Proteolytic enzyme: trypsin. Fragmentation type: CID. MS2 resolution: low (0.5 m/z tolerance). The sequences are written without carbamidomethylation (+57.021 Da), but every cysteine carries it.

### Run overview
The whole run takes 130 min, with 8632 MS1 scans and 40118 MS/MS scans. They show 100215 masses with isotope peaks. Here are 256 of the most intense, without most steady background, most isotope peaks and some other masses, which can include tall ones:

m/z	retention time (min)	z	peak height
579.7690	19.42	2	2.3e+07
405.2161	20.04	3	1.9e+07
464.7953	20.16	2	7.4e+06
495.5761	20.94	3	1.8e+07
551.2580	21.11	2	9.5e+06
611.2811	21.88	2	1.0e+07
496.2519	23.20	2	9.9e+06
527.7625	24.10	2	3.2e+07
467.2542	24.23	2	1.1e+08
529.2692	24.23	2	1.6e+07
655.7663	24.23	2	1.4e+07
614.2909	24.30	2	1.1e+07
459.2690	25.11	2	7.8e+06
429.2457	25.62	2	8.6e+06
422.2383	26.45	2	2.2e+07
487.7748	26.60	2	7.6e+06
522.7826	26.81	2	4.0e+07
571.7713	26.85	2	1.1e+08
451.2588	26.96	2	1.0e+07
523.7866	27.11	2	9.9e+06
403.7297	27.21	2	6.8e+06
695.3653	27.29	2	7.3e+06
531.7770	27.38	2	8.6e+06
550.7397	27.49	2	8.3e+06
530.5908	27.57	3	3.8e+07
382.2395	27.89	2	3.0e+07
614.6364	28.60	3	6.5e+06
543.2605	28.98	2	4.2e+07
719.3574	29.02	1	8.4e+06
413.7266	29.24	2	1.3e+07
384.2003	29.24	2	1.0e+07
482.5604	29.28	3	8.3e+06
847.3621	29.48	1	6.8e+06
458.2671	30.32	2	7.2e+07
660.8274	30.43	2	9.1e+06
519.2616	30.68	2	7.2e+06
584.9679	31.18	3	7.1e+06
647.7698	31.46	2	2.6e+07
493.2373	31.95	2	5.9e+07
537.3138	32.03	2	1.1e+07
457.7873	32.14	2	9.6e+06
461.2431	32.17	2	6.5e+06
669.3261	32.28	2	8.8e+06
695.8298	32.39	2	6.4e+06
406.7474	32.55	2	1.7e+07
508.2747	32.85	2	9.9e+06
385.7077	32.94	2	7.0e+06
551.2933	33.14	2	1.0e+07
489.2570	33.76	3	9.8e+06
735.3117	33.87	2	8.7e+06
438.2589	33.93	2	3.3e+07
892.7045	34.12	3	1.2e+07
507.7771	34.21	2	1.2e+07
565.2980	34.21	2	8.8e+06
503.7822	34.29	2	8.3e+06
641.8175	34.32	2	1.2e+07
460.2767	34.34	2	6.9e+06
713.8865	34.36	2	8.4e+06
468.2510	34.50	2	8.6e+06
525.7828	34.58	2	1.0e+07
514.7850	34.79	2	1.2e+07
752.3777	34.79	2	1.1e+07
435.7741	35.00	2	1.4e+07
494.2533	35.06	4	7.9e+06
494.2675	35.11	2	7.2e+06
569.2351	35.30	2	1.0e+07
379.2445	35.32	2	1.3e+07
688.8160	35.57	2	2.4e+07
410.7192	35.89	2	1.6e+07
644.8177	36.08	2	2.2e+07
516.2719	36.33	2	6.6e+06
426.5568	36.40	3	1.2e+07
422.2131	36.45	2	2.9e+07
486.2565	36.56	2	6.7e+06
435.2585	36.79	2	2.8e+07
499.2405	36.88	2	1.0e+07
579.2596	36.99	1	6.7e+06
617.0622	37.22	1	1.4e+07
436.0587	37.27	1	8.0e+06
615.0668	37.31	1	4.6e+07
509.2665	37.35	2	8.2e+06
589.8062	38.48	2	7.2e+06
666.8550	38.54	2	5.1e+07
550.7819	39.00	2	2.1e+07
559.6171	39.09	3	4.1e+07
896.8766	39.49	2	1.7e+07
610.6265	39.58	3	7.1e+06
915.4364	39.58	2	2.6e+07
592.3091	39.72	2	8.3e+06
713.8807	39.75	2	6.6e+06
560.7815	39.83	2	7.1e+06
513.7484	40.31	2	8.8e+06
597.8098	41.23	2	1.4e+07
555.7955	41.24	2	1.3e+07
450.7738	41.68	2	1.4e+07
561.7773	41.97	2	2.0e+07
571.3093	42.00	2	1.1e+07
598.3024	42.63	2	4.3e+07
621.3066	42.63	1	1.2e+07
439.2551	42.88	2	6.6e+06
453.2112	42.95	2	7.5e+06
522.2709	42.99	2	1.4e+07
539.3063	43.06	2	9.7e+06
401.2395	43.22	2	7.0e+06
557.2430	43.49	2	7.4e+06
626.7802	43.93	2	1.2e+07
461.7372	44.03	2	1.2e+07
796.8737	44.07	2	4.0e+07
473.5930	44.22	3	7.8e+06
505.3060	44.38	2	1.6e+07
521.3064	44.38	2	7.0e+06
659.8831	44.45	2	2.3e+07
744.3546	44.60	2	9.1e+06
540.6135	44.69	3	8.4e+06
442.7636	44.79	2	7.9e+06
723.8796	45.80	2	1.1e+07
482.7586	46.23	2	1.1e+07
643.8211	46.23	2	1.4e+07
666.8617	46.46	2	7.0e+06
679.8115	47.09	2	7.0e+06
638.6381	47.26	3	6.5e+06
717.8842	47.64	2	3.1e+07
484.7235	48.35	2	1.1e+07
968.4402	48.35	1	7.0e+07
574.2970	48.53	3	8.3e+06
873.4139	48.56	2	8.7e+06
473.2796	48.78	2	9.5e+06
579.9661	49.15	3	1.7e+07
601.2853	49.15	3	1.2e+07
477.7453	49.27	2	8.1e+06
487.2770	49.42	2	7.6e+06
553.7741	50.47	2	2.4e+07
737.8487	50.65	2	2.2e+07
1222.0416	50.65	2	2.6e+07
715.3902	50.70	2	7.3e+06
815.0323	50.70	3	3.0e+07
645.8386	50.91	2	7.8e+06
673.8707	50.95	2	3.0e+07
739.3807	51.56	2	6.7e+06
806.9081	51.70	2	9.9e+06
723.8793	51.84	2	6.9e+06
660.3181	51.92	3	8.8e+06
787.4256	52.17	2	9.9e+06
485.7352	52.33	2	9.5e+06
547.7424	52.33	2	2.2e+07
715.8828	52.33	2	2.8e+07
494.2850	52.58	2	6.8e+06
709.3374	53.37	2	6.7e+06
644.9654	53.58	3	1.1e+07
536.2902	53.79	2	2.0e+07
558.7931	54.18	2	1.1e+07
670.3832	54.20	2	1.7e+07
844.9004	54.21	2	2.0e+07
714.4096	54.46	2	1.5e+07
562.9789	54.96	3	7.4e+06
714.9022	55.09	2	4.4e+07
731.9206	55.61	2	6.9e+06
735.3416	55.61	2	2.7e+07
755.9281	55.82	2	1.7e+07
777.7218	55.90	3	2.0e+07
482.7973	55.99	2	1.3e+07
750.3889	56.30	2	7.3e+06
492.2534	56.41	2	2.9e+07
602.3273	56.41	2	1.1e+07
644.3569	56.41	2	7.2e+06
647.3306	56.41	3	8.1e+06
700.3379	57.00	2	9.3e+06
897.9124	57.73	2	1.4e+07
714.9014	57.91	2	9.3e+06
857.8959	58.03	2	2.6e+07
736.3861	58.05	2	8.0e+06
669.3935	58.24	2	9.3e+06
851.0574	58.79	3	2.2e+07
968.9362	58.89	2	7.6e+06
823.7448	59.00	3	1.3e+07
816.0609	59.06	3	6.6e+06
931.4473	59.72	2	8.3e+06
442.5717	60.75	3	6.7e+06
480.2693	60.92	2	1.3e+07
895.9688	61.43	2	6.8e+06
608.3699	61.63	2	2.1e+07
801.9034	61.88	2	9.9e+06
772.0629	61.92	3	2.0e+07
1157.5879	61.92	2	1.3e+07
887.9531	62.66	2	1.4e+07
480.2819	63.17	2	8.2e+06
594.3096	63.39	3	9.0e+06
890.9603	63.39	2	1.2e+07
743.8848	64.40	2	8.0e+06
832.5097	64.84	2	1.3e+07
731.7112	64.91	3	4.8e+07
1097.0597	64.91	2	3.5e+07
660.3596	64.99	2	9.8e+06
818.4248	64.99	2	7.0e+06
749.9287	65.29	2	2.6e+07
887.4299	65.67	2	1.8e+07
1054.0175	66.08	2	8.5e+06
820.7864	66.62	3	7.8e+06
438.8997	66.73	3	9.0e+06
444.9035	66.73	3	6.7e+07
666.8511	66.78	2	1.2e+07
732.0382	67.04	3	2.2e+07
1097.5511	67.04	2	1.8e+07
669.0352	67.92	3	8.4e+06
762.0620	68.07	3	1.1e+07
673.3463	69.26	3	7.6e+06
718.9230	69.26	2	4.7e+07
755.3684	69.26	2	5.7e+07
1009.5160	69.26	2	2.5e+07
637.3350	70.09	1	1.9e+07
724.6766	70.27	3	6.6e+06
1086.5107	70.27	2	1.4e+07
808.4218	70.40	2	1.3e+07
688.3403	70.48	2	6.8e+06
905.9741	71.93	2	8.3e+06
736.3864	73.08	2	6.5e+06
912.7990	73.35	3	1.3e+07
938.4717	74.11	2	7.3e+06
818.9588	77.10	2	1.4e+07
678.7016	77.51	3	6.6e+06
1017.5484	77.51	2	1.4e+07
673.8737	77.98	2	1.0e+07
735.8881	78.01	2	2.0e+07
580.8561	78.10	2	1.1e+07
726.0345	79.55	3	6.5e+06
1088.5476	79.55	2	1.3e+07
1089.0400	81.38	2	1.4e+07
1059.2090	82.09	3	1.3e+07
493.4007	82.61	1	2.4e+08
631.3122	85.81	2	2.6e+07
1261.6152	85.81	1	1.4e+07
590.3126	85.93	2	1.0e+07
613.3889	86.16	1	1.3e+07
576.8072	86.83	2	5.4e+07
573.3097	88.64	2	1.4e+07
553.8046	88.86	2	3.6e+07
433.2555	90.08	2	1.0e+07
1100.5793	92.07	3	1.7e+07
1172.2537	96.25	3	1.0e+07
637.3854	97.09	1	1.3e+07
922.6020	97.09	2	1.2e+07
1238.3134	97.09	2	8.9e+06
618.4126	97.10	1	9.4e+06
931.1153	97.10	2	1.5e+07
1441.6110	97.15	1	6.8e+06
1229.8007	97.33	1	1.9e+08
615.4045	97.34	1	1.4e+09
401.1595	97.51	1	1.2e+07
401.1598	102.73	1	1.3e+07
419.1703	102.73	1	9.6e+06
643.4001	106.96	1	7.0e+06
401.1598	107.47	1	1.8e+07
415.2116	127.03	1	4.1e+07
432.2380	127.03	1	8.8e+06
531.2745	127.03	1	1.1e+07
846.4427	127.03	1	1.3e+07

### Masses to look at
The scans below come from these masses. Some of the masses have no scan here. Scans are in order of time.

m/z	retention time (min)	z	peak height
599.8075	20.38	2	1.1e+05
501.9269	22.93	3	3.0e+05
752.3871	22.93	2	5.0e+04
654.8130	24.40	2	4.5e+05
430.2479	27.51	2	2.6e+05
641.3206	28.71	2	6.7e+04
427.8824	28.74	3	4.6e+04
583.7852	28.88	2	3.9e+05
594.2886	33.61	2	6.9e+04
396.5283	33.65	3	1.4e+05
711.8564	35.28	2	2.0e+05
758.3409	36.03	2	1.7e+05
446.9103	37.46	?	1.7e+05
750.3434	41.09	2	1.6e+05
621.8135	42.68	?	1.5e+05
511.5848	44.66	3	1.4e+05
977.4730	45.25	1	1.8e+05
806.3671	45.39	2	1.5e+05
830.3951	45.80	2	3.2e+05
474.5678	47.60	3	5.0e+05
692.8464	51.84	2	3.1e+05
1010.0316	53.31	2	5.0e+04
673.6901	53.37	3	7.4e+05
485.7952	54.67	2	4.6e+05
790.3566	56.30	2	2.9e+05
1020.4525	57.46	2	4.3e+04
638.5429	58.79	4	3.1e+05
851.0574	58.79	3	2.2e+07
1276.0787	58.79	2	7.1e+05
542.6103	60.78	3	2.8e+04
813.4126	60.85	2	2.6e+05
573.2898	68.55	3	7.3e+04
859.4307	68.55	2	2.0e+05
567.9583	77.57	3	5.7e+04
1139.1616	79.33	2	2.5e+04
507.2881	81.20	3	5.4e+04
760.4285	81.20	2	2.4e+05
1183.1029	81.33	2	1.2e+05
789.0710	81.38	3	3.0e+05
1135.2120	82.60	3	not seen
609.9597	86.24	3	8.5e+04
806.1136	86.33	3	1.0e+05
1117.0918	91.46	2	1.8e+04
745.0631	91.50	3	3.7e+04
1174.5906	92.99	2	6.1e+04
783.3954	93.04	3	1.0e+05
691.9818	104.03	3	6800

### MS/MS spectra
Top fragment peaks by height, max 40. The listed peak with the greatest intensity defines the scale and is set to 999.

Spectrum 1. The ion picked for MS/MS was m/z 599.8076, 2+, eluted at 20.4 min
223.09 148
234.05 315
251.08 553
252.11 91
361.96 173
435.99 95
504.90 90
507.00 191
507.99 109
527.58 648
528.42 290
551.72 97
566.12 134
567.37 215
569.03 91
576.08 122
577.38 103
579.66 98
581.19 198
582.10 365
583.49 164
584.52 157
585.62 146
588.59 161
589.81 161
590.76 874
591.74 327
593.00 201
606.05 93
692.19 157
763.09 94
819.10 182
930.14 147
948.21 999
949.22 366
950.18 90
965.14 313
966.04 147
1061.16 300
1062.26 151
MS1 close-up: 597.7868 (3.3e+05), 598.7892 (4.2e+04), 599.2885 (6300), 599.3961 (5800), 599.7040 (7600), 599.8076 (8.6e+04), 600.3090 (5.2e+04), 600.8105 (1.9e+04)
Likeliest peptide: HLENVVASDSK
How sure: very strong
Marked peaks: 234.05 y2, 435.99 y4, 507.00 y5, 606.05 y6, 819.10 y8, 948.21 y9, 1061.16 y10, 251.08 b2, 593.00 b5, 692.19 b6, 763.09 b7, 965.14 b9, 930.14 y9-H2O, 361.96 b3-H2O, 576.08 b5-NH3, 223.09 a2, 590.76 parent-H2O++, 949.22 y9 iso1, 966.04 b9 iso1, 1062.26 y10 iso1

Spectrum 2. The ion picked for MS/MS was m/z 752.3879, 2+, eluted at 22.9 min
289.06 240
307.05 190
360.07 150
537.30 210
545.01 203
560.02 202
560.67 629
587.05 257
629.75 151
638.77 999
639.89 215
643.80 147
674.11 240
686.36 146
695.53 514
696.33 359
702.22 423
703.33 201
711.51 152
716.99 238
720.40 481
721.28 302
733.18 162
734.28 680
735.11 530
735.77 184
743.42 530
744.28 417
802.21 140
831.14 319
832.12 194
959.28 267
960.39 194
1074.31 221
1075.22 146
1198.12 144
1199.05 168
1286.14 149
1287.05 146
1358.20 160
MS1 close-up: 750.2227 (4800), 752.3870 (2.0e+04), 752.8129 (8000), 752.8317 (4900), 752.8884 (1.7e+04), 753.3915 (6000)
Likeliest peptide: LNSDDKETQLAAAK
How sure: very strong
Marked peaks: 289.06 y3, 360.07 y4, 702.22 y7, 831.14 y8, 959.28 y9, 1074.31 y10, 638.77 y12++, 695.53 y13++, 545.01 b5, 802.21 b7, 643.80 b12++, 629.75 y12-H2O++, 743.42 parent-H2O++, 703.33 y7 iso1, 832.12 y8 iso1, 960.39 y9 iso1, 1075.22 y10 iso1

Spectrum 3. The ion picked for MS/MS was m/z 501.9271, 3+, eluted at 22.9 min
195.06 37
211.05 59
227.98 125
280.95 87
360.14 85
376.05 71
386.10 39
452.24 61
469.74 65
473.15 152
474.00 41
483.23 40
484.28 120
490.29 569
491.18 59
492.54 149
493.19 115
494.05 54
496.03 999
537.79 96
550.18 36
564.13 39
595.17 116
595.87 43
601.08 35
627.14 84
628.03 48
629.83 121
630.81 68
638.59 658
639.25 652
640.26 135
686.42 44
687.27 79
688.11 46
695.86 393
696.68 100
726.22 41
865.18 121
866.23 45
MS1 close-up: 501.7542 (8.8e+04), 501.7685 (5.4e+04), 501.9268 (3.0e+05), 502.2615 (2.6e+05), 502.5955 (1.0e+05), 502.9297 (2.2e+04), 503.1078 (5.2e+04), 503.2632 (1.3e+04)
Same neutral mass as scan 2, in a different charge state and at about the same time. The peaks in common include scan 2's y4, y12++ and y13++.
Likeliest peptide: LNSDDKETQLAAAK
How sure: very strong
Marked peaks: 360.14 y4, 473.15 y5, 601.08 y6, 537.79 y10++, 595.17 y11++, 638.59 y12++, 695.86 y13++, 227.98 b2, 452.24 b8++, 629.83 y12-H2O++, 211.05 b2-NH3, 496.03 parent-H2O+++, 474.00 y5 iso1

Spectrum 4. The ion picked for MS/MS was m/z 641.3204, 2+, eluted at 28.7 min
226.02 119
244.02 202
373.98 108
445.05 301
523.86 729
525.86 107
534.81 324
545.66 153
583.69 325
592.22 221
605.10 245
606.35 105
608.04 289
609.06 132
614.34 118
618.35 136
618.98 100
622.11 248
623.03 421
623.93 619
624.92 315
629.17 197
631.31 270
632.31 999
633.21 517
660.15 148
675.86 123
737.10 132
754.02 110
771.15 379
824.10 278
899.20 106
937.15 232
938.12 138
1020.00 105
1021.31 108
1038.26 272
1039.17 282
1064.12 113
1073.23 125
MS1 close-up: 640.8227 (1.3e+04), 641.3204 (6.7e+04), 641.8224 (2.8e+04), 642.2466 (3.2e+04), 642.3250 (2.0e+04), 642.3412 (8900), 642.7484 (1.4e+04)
Likeliest peptide: DKTLSDQFEAK
How sure: very strong
Marked peaks: 622.11 y5, 737.10 y6, 824.10 y7, 937.15 y8, 1038.26 y9, 583.69 y10++, 244.02 b2, 660.15 b6, 1064.12 b9, 605.10 y5-NH3, 1021.31 y9-NH3, 226.02 b2-H2O, 771.15 b7-NH3, 632.31 parent-H2O++, 938.12 y8 iso1

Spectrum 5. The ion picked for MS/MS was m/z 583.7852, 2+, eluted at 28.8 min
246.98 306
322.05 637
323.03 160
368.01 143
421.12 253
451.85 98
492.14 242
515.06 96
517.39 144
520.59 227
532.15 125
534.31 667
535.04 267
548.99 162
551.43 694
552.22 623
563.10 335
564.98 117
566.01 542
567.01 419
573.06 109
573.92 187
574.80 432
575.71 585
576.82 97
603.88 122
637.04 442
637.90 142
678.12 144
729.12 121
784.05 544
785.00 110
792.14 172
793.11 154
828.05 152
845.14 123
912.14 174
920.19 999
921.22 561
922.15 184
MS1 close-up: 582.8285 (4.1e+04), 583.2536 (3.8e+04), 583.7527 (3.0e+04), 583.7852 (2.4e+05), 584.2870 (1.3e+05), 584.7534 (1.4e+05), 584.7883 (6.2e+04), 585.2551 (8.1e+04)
Likeliest peptide: VM(+15.99)QNDAAVFR
How sure: very strong
Marked peaks: 322.05 y2, 421.12 y3, 492.14 y4, 563.10 y5, 678.12 y6, 792.14 y7, 920.19 y8, 534.31 y9++, 246.98 b2, 845.14 b8, 729.12 b7-NH3, 574.80 parent-H2O++, 921.22 y8 iso1

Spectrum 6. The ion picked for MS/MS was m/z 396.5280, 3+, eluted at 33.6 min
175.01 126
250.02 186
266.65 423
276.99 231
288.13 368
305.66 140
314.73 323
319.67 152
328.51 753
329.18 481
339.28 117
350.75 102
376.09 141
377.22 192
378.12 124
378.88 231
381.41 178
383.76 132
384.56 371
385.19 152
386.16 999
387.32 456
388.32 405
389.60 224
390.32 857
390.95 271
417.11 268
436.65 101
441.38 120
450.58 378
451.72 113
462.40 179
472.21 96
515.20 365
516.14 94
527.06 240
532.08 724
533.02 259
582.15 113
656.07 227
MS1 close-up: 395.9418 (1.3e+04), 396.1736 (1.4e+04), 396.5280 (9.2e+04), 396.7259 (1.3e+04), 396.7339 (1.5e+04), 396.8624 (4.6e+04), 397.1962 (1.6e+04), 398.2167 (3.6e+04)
Likeliest peptide: FHELEDEIR
How sure: strong
Marked peaks: 175.01 y1, 288.13 y2, 417.11 y3, 532.08 y4, 266.65 y4++, 527.06 b4, 656.07 b5, 328.51 b5++, 386.16 b6++, 450.58 b7++, 319.67 b5-H2O++, 377.22 b6-H2O++, 390.32 parent-H2O+++, 533.02 y4 iso1

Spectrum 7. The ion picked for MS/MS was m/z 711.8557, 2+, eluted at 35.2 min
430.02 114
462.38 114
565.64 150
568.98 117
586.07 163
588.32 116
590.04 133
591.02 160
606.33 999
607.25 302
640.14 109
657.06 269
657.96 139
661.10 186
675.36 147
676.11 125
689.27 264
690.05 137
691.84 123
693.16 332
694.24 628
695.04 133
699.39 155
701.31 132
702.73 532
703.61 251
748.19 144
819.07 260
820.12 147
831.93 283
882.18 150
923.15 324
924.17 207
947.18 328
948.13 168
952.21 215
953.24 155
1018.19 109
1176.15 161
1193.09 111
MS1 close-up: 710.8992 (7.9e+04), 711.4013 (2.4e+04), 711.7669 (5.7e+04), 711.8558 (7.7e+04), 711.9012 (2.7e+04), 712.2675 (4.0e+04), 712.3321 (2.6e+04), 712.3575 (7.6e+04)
Likeliest peptide: FIGSAGAASATMNPK
How sure: strong
Marked peaks: 590.04 y5, 661.10 y6, 748.19 y7, 819.07 y8, 947.18 y10, 1018.19 y11, 586.07 b7-H2O, 657.06 b8-H2O, 702.73 parent-H2O++, 657.96 b8-H2O iso1, 820.12 y8 iso1, 948.13 y10 iso1

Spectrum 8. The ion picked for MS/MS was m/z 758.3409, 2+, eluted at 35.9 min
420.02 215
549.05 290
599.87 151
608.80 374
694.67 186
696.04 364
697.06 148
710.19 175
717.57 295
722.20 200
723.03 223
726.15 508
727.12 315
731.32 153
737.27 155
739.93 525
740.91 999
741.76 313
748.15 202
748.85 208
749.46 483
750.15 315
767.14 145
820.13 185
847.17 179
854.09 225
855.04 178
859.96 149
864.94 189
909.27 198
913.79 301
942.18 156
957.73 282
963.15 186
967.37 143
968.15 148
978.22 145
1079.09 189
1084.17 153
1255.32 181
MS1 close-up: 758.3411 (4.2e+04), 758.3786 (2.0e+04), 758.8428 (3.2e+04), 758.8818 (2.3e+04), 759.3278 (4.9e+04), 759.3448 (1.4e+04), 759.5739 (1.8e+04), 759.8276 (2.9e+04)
Likeliest peptide: M(+15.99)LGNTESAFESASR
How sure: very strong
Marked peaks: 420.02 y4, 549.05 y5, 696.04 y6, 767.14 y7, 854.09 y8, 1084.17 y10, 599.87 y11++, 1255.32 y12, 820.13 b8, 967.37 b9, 1079.09 b10-NH3, 749.46 parent-H2O++, 697.06 y6 iso1

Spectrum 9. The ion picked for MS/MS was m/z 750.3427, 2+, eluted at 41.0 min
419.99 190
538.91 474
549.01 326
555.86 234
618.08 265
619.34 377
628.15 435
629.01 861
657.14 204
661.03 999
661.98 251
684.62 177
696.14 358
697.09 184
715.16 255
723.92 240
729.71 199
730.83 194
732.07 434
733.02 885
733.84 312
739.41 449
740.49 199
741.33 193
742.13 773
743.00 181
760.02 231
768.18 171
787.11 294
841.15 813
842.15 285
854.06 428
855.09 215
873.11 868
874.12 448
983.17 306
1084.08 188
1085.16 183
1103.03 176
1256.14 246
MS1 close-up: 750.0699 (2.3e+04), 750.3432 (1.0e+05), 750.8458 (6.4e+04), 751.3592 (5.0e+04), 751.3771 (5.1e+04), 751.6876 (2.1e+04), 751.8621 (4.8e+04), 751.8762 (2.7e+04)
Compared with scan 8, the neutral mass is about 16.00 Da lighter. The peaks in common include that scan's y4, y5, y6 and y8.
Likeliest peptide: MLGNTESAFESASR
How sure: very strong
Marked peaks: 419.99 y4, 549.01 y5, 696.14 y6, 854.06 y8, 983.17 y9, 628.15 y12++, 684.62 y13++, 733.02 b7, 629.01 b6-NH3, 715.16 b7-H2O, 787.11 b8-NH3, 618.08 a6, 742.13 parent-NH3++, 697.09 y6 iso1, 733.84 b7 iso1, 855.09 y8 iso1

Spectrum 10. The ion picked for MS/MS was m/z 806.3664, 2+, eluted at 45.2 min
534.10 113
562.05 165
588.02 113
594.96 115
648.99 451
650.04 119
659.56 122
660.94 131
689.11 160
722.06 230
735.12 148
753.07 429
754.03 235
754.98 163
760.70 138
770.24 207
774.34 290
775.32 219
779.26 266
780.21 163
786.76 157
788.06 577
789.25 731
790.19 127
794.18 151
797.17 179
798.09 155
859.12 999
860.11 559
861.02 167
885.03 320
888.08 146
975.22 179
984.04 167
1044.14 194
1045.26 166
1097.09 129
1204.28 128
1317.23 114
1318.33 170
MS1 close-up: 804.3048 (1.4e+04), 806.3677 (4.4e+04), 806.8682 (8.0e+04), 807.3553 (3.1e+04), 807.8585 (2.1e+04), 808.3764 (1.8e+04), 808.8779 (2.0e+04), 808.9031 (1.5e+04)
Likeliest peptide: FM(+15.99)LCGGAPLSGDSQR
How sure: strong
Marked peaks: 562.05 y5, 648.99 y6, 859.12 y8, 1044.14 y11, 1317.23 y13, 753.07 b7, 735.12 b7-H2O, 1204.28 y12 or b12-H2O, 797.17 parent-H2O++, 650.04 y6 iso1, 754.03 b7 iso1, 860.11 y8 iso1

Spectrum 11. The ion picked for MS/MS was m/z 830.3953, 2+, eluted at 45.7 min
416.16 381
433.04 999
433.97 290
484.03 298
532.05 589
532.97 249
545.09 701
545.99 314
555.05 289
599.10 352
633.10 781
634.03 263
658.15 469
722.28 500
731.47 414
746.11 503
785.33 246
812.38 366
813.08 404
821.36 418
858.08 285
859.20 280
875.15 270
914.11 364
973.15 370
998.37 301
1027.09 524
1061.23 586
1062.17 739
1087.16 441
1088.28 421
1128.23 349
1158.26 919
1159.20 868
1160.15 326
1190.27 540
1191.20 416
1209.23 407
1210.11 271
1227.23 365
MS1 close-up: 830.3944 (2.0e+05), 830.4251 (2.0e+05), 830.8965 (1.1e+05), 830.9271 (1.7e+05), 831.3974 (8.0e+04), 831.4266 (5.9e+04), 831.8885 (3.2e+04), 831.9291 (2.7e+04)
Likeliest peptide: ESEGVANDAEIEGLAR
How sure: very strong
Marked peaks: 416.16 y4, 545.09 y5, 658.15 y6, 858.08 y8, 973.15 y9, 1087.16 y10, 1158.26 y11, 722.28 y14++, 484.03 b5-H2O, 555.05 b6-H2O, 821.36 parent-H2O++, 545.99 y5 iso1

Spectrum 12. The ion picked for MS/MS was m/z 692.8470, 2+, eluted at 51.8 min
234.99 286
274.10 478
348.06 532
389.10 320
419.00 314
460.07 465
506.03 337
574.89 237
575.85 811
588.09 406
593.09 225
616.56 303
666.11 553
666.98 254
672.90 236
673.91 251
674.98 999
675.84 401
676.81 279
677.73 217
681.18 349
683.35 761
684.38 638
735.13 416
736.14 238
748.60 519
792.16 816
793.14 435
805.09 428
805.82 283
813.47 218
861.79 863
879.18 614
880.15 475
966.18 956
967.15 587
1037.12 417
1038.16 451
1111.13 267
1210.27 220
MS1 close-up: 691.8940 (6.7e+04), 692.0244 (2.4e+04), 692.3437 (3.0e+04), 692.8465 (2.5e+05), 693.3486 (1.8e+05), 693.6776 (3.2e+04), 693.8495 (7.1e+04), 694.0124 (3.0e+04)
Likeliest peptide: SFLASSGFQADVR
How sure: very strong
Marked peaks: 274.10 y2, 389.10 y3, 460.07 y4, 588.09 y5, 735.13 y6, 792.16 y7, 879.18 y8, 966.18 y9, 1037.12 y10, 575.85 y11++, 234.99 b2, 348.06 b3, 419.00 b4, 506.03 b5, 593.09 b6, 1210.27 b12, 683.35 parent-H2O++, 736.14 y6 iso1, 793.14 y7 iso1, 967.15 y9 iso1

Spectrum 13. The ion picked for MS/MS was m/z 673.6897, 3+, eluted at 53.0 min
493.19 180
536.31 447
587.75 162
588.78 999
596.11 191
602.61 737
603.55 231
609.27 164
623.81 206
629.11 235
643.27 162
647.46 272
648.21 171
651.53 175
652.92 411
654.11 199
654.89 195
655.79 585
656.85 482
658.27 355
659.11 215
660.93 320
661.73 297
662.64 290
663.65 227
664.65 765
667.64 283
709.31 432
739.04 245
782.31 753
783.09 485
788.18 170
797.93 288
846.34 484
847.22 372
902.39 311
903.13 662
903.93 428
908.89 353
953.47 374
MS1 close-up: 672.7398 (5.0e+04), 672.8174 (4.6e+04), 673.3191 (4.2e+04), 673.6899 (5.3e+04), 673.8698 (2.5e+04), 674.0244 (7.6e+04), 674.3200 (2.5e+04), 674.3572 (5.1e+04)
Likeliest peptide: LTLQFTEDYPNKPPTVR
How sure: very strong
Marked peaks: 536.31 y9++, 658.27 y11++, 709.31 y12++, 782.31 y13++, 846.34 y14++, 903.13 y15++, 602.61 y15+++, 953.47 y16++

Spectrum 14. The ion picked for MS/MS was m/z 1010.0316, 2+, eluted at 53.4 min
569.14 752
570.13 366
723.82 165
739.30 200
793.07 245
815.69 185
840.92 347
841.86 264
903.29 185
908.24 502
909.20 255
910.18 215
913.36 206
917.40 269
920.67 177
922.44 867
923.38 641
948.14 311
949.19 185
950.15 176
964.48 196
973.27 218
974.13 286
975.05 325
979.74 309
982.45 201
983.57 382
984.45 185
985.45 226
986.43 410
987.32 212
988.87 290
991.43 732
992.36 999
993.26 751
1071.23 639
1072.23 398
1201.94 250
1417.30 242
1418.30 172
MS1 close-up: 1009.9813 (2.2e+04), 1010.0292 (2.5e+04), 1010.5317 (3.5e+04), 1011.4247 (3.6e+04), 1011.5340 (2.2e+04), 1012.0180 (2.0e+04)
Likeliest peptide: LTLQFTEDYPNKPPTVR
How sure: strong
Marked peaks: 569.14 y5, 908.24 y8, 1071.23 y9, 948.14 b8, 793.07 y7-H2O, 570.13 y5 iso1, 909.20 y8 iso1, 949.19 b8 iso1, 1072.23 y9 iso1

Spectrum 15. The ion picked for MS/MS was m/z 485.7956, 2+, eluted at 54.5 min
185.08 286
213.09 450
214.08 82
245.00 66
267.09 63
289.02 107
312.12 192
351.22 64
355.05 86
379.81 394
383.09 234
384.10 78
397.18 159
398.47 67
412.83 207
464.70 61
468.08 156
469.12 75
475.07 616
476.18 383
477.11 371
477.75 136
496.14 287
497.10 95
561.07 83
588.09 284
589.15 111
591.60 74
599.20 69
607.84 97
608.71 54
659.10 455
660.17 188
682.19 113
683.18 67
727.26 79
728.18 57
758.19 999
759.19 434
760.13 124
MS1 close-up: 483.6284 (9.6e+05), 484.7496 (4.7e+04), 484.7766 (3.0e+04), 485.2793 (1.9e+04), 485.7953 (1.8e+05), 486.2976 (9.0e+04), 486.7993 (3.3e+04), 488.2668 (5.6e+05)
Likeliest peptide: LVVALWNR
How sure: very strong
Marked peaks: 289.02 y2, 475.07 y3, 588.09 y4, 659.10 y5, 758.19 y6, 379.81 y6++, 213.09 b2, 312.12 b3, 383.09 b4, 496.14 b5, 682.19 b6, 185.08 a2, 355.05 a4, 384.10 b4 iso1, 497.10 b5 iso1, 589.15 y4 iso1, 660.17 y5 iso1, 759.19 y6 iso1

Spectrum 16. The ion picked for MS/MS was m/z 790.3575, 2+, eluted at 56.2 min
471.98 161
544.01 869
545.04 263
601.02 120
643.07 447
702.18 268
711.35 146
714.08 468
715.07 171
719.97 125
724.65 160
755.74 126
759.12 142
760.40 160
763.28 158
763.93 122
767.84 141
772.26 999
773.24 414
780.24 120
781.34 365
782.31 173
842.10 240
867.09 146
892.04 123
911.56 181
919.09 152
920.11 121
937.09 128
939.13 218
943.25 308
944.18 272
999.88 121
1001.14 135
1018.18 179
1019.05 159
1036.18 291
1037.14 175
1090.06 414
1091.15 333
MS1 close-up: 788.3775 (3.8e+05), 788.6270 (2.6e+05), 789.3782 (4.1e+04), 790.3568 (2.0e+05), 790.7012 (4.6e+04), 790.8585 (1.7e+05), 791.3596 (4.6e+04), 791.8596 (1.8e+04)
Likeliest peptide: ASTTEFTQAVCDHL
How sure: very strong
Marked peaks: 544.01 y4, 643.07 y5, 714.08 y6, 842.10 y7, 943.25 y8, 711.35 y12++, 937.09 b9, 1036.18 b10, 471.98 b5-H2O, 1018.18 b10-H2O, 781.34 parent-H2O++, 545.04 y4 iso1, 715.07 y6 iso1, 1037.14 b10 iso1

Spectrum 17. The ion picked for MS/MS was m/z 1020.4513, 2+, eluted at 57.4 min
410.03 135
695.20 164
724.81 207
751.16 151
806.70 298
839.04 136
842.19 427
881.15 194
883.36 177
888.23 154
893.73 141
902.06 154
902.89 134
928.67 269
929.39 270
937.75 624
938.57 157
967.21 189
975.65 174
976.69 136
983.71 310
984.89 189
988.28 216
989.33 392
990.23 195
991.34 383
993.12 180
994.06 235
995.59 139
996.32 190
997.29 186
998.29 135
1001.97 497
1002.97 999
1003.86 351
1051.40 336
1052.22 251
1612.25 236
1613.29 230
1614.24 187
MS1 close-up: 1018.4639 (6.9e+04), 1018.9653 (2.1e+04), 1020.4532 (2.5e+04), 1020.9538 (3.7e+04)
Likeliest peptide: EGAVAPIKDQGSCGSCWAF
How sure: moderate
Marked peaks: 842.19 y15++, 410.03 b5-H2O

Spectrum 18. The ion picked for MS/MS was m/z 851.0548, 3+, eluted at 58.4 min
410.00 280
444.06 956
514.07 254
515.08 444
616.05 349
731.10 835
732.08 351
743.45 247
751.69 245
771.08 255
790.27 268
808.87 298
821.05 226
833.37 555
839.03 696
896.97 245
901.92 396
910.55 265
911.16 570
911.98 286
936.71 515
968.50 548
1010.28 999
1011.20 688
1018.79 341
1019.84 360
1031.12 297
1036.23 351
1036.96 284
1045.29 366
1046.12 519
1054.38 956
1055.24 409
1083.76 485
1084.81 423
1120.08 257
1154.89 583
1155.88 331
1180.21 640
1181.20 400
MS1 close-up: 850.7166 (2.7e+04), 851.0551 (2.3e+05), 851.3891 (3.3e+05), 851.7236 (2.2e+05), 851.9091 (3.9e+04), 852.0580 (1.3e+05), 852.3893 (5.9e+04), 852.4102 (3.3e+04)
Likeliest peptide: EIAAFFGQTSHETTGGWDTAPDGR
How sure: strong
Marked peaks: 444.06 y4, 515.08 y5, 616.05 y6, 731.10 y7, 1031.12 y10, 936.71 y18++, 1010.28 y19++, 1083.76 y20++, 1154.89 y22++, 911.16 b17++, 968.50 b18++, 1018.79 b19++, 1054.38 b20++, 514.07 b5-H2O, 751.69 b14-H2O++, 808.87 b16-H2O++, 732.08 y7 iso1

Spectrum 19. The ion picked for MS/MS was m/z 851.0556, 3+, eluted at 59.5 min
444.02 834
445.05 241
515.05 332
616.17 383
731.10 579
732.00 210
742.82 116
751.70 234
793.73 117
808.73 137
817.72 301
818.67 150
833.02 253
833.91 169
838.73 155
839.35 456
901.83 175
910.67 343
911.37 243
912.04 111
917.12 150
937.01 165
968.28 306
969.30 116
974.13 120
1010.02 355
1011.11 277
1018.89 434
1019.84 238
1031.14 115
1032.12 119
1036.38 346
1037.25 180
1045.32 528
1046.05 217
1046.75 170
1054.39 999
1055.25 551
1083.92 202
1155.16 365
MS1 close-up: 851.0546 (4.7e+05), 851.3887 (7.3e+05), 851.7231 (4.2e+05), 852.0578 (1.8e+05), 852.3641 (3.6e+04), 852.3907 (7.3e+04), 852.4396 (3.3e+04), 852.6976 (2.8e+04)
Same precursor as scan 18. Shared peaks include that scan's y4, y5, y6, y7, y10, y18++, y20++ and y22++.
Likeliest peptide: EIAAFFGQTSHETTGGWDTAPDGR
How sure: very strong
Marked peaks: 444.02 y4, 515.05 y5, 616.17 y6, 731.10 y7, 917.12 y8, 974.13 y9, 1031.14 y10, 793.73 y15++, 937.01 y18++, 1083.92 y20++, 1155.16 y22++, 817.72 b16++, 910.67 b17++, 968.28 b18++, 1018.89 b19++, 1054.39 b20++, 751.70 b14-H2O++, 808.73 b16-H2O++, 901.83 b17-H2O++, 1045.32 b20-H2O++, 1010.02 b19-H2O++ or y19++, 445.05 y4 iso1, 732.00 y7 iso1

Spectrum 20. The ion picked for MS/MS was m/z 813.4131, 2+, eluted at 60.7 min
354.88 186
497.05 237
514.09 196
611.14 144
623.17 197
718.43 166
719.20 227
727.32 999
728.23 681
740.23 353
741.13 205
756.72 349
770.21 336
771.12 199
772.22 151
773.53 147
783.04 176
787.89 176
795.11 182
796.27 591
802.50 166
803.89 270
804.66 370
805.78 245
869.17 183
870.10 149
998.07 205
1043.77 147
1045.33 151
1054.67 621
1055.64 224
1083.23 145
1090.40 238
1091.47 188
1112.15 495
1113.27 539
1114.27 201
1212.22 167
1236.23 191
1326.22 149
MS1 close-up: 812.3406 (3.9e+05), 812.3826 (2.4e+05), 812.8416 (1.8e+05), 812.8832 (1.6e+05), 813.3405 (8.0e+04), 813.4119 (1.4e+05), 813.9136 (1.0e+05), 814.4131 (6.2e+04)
Likeliest peptide: TAQNVNEVFYEIAK
How sure: strong
Marked peaks: 623.17 y5, 770.21 y6, 869.17 y7, 727.32 y12++, 514.09 b5, 497.05 b5-NH3, 611.14 b6-NH3, 804.66 parent-H2O++, 771.12 y6 iso1

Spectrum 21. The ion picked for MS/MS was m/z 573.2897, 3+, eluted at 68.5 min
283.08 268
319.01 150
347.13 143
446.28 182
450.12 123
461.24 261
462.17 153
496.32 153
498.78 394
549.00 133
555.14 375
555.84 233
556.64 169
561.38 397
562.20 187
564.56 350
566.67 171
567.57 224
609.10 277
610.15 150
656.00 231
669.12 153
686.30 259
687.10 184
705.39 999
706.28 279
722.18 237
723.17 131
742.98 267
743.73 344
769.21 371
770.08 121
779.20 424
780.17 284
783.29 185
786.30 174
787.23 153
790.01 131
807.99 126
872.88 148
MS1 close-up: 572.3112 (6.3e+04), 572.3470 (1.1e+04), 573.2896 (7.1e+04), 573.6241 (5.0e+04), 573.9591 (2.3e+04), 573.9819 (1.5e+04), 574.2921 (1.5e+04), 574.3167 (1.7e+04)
Likeliest peptide: EMPYIASM(+15.99)GIYVISK
How sure: strong
Marked peaks: 347.13 y3, 446.28 y4, 609.10 y5, 722.18 y6, 779.20 y7, 498.78 b9++, 555.14 b10++, 686.30 b12++, 742.98 b13++, 723.17 y6 iso1

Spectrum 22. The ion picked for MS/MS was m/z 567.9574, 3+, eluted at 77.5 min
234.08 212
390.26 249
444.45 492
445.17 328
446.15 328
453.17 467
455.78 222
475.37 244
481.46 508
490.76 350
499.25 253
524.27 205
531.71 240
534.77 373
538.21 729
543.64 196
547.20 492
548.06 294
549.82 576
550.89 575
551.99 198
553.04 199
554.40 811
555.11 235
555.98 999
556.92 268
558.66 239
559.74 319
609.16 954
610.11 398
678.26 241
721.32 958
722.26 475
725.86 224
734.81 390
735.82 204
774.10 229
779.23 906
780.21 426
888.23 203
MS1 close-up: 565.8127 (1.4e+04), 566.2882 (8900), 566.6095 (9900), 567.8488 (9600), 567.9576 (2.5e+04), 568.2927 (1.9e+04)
Compared with scan 21, the neutral mass is about 16.00 Da lighter. Shared peaks include scan 21's y4, y5 and y7. Moved by the same mass, divided by the ion's charge: scan 21's b9++ to 490.76, b10++ to 547.20, b12++ to 678.26, b13++ to 734.81.
Likeliest peptide: EMPYIASMGIYVISK
How sure: strong
Other contenders: EM(+15.99)PFIASMGIYVISK [very weak]
The evidence is split between these peptides.
Marked peaks, taking the likeliest candidate: 234.08 y2, 446.15 y4, 609.16 y5, 779.23 y7, 390.26 y7++, 455.78 y8++, 499.25 y9++, 534.77 y10++, 721.32 y13++, 490.76 b9++, 547.20 b10++, 678.26 b12++, 734.81 b13++, 453.17 b8-H2O++, 538.21 b10-H2O++, 725.86 b13-H2O++, 610.11 y5 iso1, 780.21 y7 iso1

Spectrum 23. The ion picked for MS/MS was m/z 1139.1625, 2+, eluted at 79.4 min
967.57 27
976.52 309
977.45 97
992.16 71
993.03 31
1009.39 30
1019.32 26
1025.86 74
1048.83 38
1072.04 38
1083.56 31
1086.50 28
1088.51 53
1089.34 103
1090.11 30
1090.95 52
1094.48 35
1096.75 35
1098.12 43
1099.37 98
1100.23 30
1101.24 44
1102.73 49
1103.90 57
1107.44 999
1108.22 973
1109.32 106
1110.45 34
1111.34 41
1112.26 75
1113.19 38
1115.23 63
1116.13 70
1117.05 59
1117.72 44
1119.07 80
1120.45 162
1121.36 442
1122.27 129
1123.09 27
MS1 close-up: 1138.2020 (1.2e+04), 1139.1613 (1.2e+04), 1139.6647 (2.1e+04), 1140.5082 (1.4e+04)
Likeliest peptide: ILVPAVTDQTQGQALAALQVLK
How sure: weak
Marked peaks: 976.52 y19++

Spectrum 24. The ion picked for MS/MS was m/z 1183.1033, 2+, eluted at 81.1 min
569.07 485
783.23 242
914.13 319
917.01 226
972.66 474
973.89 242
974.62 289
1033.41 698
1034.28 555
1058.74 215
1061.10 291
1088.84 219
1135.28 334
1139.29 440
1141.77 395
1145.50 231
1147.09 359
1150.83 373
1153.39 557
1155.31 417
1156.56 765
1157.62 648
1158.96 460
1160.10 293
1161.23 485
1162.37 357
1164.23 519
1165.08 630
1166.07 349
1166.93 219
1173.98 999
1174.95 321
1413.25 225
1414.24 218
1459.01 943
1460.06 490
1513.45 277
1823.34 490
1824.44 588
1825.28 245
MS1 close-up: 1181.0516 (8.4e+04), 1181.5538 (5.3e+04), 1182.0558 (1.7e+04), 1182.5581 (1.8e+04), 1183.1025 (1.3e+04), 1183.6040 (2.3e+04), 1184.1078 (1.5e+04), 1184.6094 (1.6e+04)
Likeliest peptide: QPQSTPLTVEEQIMTIYTGTK
How sure: strong
Marked peaks: 569.07 y5, 783.23 y7, 914.13 y8, 1155.31 y10, 1413.25 y12, 1173.98 parent-H2O++, 1414.24 y12 iso1

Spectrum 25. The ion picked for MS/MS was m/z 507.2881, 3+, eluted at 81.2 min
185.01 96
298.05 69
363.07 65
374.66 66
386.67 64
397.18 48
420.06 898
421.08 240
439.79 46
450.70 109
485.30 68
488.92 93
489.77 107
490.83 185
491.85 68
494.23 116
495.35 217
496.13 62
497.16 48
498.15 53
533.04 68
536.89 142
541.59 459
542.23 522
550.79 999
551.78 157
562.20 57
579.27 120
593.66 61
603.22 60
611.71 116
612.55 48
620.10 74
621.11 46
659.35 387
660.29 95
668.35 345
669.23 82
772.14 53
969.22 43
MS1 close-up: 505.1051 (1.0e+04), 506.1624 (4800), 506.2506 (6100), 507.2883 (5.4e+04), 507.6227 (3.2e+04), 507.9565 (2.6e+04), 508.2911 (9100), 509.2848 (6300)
Likeliest peptide: AIIVDFIQSLGSTR
How sure: very strong
Marked peaks: 363.07 y3, 420.06 y4, 533.04 y5, 620.10 y6, 374.66 y7++, 562.20 y10++, 611.71 y11++, 668.35 y12++, 185.01 b2, 298.05 b3, 397.18 b4, 659.35 b6, 772.14 b7, 386.67 b7++, 450.70 b8++, 550.79 b10++, 579.27 b11++, 485.30 b9-H2O++, 541.59 b10-H2O++, 494.23 b9++ or b5-H2O, 421.08 y4 iso1, 660.29 b6 iso1

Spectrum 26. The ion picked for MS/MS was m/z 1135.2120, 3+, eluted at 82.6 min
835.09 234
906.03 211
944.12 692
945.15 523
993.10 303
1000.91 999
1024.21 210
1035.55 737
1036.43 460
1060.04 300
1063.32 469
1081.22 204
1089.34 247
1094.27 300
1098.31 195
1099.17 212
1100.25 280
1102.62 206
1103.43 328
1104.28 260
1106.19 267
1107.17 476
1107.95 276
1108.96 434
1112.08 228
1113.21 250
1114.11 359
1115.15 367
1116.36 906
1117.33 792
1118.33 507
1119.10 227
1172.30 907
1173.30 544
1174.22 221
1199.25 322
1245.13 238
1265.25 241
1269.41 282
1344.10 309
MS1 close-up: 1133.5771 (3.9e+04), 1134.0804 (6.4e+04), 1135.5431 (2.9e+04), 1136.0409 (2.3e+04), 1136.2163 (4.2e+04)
Likeliest peptide: ACTVLGDHGGGDSAFSSLWEALPSVAVVGGQSSGK
How sure: weak
Marked peaks: 1089.34 y22++, 1344.10 y28++, 1060.04 b21++, 1116.36 b22++

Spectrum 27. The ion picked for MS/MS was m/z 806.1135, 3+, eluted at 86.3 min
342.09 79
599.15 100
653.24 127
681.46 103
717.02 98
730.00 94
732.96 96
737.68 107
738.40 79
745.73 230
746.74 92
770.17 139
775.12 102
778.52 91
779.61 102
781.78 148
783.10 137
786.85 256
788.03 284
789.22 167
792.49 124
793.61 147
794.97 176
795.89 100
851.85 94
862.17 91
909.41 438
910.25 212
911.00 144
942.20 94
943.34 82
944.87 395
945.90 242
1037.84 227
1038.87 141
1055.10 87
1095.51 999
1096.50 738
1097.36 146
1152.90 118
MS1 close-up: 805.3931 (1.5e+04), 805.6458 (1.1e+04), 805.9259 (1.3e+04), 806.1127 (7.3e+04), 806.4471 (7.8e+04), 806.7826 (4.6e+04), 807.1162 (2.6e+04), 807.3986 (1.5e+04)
Likeliest peptide: ILDWADIVNAHIISGPGIVDGLK
How sure: very strong
Marked peaks: 653.24 y13++, 851.85 y17++, 909.41 y18++, 944.87 y19++, 1095.51 y21++, 342.09 b3, 599.15 b5, 681.46 b12++, 738.40 b13++, 781.78 b14++

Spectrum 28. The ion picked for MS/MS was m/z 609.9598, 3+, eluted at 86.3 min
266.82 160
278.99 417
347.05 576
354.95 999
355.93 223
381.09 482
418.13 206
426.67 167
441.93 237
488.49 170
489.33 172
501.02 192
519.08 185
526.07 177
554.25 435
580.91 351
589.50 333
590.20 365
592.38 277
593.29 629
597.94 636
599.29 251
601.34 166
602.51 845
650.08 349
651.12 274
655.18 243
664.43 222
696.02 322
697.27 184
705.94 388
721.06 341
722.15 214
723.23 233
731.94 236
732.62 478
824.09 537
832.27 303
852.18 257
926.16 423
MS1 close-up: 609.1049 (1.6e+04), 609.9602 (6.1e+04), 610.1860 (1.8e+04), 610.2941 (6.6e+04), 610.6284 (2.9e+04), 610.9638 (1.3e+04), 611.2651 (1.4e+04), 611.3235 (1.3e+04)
Likeliest peptide: DATNVEQAFMAMTASIK
How sure: moderate
Other contenders: DATNVEQAFMAMTSAIK [very weak]
The evidence is split between these peptides.
Marked peaks, taking the likeliest candidate: 347.05 y3, 418.13 y4, 519.08 y5, 650.08 y6, 721.06 y7, 852.18 y8, 426.67 y8++, 664.43 y12++, 501.02 b5, 488.49 b9++, 554.25 b10++, 590.20 b11++, 705.94 b13++, 832.27 b16-H2O++, 655.18 b12++ or y12-H2O++

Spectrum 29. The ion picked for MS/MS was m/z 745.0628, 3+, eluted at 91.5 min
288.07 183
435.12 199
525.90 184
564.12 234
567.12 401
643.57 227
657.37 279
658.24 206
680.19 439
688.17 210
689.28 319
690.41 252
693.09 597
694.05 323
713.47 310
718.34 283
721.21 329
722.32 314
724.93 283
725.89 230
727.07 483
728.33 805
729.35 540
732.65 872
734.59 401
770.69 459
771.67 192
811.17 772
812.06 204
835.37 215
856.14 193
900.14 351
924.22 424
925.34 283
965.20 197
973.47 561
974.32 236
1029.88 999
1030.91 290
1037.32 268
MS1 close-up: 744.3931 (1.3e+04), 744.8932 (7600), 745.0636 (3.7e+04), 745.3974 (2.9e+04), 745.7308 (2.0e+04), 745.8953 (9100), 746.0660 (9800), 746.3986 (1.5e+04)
Likeliest peptide: VTLAEASALTGDIAQVEEFIR
How sure: strong
Marked peaks: 288.07 y2, 435.12 y3, 564.12 y4, 693.09 y5, 689.28 y12++, 657.37 b14++, 721.21 b15++, 770.69 b16++, 835.37 b17++, 900.14 b18++, 973.47 b19++, 1029.88 b20++, 694.05 y5 iso1

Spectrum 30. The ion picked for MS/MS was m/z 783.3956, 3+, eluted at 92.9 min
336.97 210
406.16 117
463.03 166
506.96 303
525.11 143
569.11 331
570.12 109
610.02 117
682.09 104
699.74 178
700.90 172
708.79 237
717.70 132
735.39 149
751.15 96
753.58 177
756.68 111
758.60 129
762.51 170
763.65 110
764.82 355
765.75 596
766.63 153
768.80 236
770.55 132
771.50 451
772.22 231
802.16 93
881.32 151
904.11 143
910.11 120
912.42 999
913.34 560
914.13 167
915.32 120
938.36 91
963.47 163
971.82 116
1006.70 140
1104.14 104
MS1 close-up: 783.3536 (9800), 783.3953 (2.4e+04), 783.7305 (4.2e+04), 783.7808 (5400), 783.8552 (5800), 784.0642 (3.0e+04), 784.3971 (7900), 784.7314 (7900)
Likeliest peptide: (-17.03)-QPQSTPLTVEEQIMTIYTGTK
How sure: strong
Marked peaks: 406.16 y4, 569.11 y5, 682.09 y6, 756.68 y13++, 912.42 y16++, 1006.70 y18++, 336.97 b3, 525.11 b5, 717.70 b13++, 971.82 b17++, 708.79 b13-H2O++, 881.32 b16-H2O++, 570.12 y5 iso1

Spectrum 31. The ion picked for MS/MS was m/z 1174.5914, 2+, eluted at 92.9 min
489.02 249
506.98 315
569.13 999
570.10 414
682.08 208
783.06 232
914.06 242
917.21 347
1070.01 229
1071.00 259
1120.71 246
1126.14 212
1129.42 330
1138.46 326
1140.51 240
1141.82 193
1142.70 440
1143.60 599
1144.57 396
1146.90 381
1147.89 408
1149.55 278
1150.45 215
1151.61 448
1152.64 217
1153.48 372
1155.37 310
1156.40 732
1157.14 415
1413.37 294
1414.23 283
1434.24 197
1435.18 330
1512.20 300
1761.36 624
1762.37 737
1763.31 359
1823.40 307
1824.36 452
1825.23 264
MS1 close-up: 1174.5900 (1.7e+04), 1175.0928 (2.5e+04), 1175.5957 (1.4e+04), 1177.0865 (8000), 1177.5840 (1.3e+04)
Relative to scan 24, the neutral mass is about 17.02 Da lighter. Recurring here: scan 24's y5, y7, y8, y10 and y12.
Likeliest peptide: (-17.03)-QPQSTPLTVEEQIMTIYTGTK
How sure: strong
Marked peaks: 569.13 y5, 682.08 y6, 783.06 y7, 914.06 y8, 1155.37 y10, 1413.37 y12, 1071.00 y19++, 506.98 b5-H2O, 917.21 b9-H2O, 570.10 y5 iso1, 1414.23 y12 iso1

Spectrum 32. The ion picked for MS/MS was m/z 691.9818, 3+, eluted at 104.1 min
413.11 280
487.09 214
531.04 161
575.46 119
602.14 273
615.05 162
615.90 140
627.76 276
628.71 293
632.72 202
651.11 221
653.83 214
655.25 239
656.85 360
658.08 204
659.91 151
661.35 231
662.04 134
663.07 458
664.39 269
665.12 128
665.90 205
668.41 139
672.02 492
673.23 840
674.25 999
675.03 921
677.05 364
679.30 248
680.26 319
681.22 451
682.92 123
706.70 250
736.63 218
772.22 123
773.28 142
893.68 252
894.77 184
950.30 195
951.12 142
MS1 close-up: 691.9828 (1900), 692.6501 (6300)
Likeliest peptide: (+42.01)-MEDLMSQFTM(+15.99)LSDQALR
How sure: moderate
Other contenders: (+42.01)-MEDLM(+15.99)SQFTMLSDQALR [very weak]
The doubt is over which residue is modified.
Marked peaks, taking the likeliest candidate: 602.14 y5, 663.07 y11++, 706.70 y12++, 772.22 y13++, 531.04 b4

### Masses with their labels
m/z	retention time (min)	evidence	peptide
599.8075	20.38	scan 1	HLENVVASDSK
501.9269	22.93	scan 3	LNSDDKETQLAAAK
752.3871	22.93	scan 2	LNSDDKETQLAAAK
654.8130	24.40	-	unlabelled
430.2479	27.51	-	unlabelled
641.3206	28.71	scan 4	DKTLSDQFEAK
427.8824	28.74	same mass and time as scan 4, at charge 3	DKTLSDQFEAK
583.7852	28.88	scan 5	VM(+15.99)QNDAAVFR
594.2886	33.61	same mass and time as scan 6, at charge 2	FHELEDEIR
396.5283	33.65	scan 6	FHELEDEIR
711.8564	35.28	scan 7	FIGSAGAASATMNPK
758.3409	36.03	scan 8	M(+15.99)LGNTESAFESASR
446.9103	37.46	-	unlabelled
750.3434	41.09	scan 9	MLGNTESAFESASR
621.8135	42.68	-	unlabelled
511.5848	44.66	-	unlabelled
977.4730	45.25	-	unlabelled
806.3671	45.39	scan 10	FM(+15.99)LCGGAPLSGDSQR
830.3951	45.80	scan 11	ESEGVANDAEIEGLAR
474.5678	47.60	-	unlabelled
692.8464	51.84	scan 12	SFLASSGFQADVR
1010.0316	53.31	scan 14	LTLQFTEDYPNKPPTVR
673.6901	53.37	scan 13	LTLQFTEDYPNKPPTVR
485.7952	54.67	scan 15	LVVALWNR
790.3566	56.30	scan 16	ASTTEFTQAVCDHL
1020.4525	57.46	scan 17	EGAVAPIKDQGSCGSCWAF (uncertain)
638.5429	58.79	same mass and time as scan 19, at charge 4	EIAAFFGQTSHETTGGWDTAPDGR
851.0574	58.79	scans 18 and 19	EIAAFFGQTSHETTGGWDTAPDGR
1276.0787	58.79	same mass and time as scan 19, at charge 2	EIAAFFGQTSHETTGGWDTAPDGR
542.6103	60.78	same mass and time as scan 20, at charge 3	TAQNVNEVFYEIAK
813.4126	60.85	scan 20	TAQNVNEVFYEIAK
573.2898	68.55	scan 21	EMPYIASM(+15.99)GIYVISK
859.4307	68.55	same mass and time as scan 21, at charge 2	EMPYIASM(+15.99)GIYVISK
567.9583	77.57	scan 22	EMPYIASMGIYVISK
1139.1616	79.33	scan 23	ILVPAVTDQTQGQALAALQVLK (uncertain)
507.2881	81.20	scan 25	AIIVDFIQSLGSTR
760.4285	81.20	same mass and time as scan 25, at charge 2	AIIVDFIQSLGSTR
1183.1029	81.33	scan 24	QPQSTPLTVEEQIMTIYTGTK
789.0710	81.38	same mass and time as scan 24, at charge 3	QPQSTPLTVEEQIMTIYTGTK
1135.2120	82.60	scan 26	ACTVLGDHGGGDSAFSSLWEALPSVAVVGGQSSGK (uncertain)
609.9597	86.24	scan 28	DATNVEQAFMAMTASIK (uncertain)
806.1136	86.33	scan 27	ILDWADIVNAHIISGPGIVDGLK
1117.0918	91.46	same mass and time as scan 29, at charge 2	VTLAEASALTGDIAQVEEFIR
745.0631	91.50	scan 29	VTLAEASALTGDIAQVEEFIR
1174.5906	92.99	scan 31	(-17.03)-QPQSTPLTVEEQIMTIYTGTK
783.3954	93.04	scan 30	(-17.03)-QPQSTPLTVEEQIMTIYTGTK
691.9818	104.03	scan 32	(+42.01)-MEDLMSQFTM(+15.99)LSDQALR (site uncertain)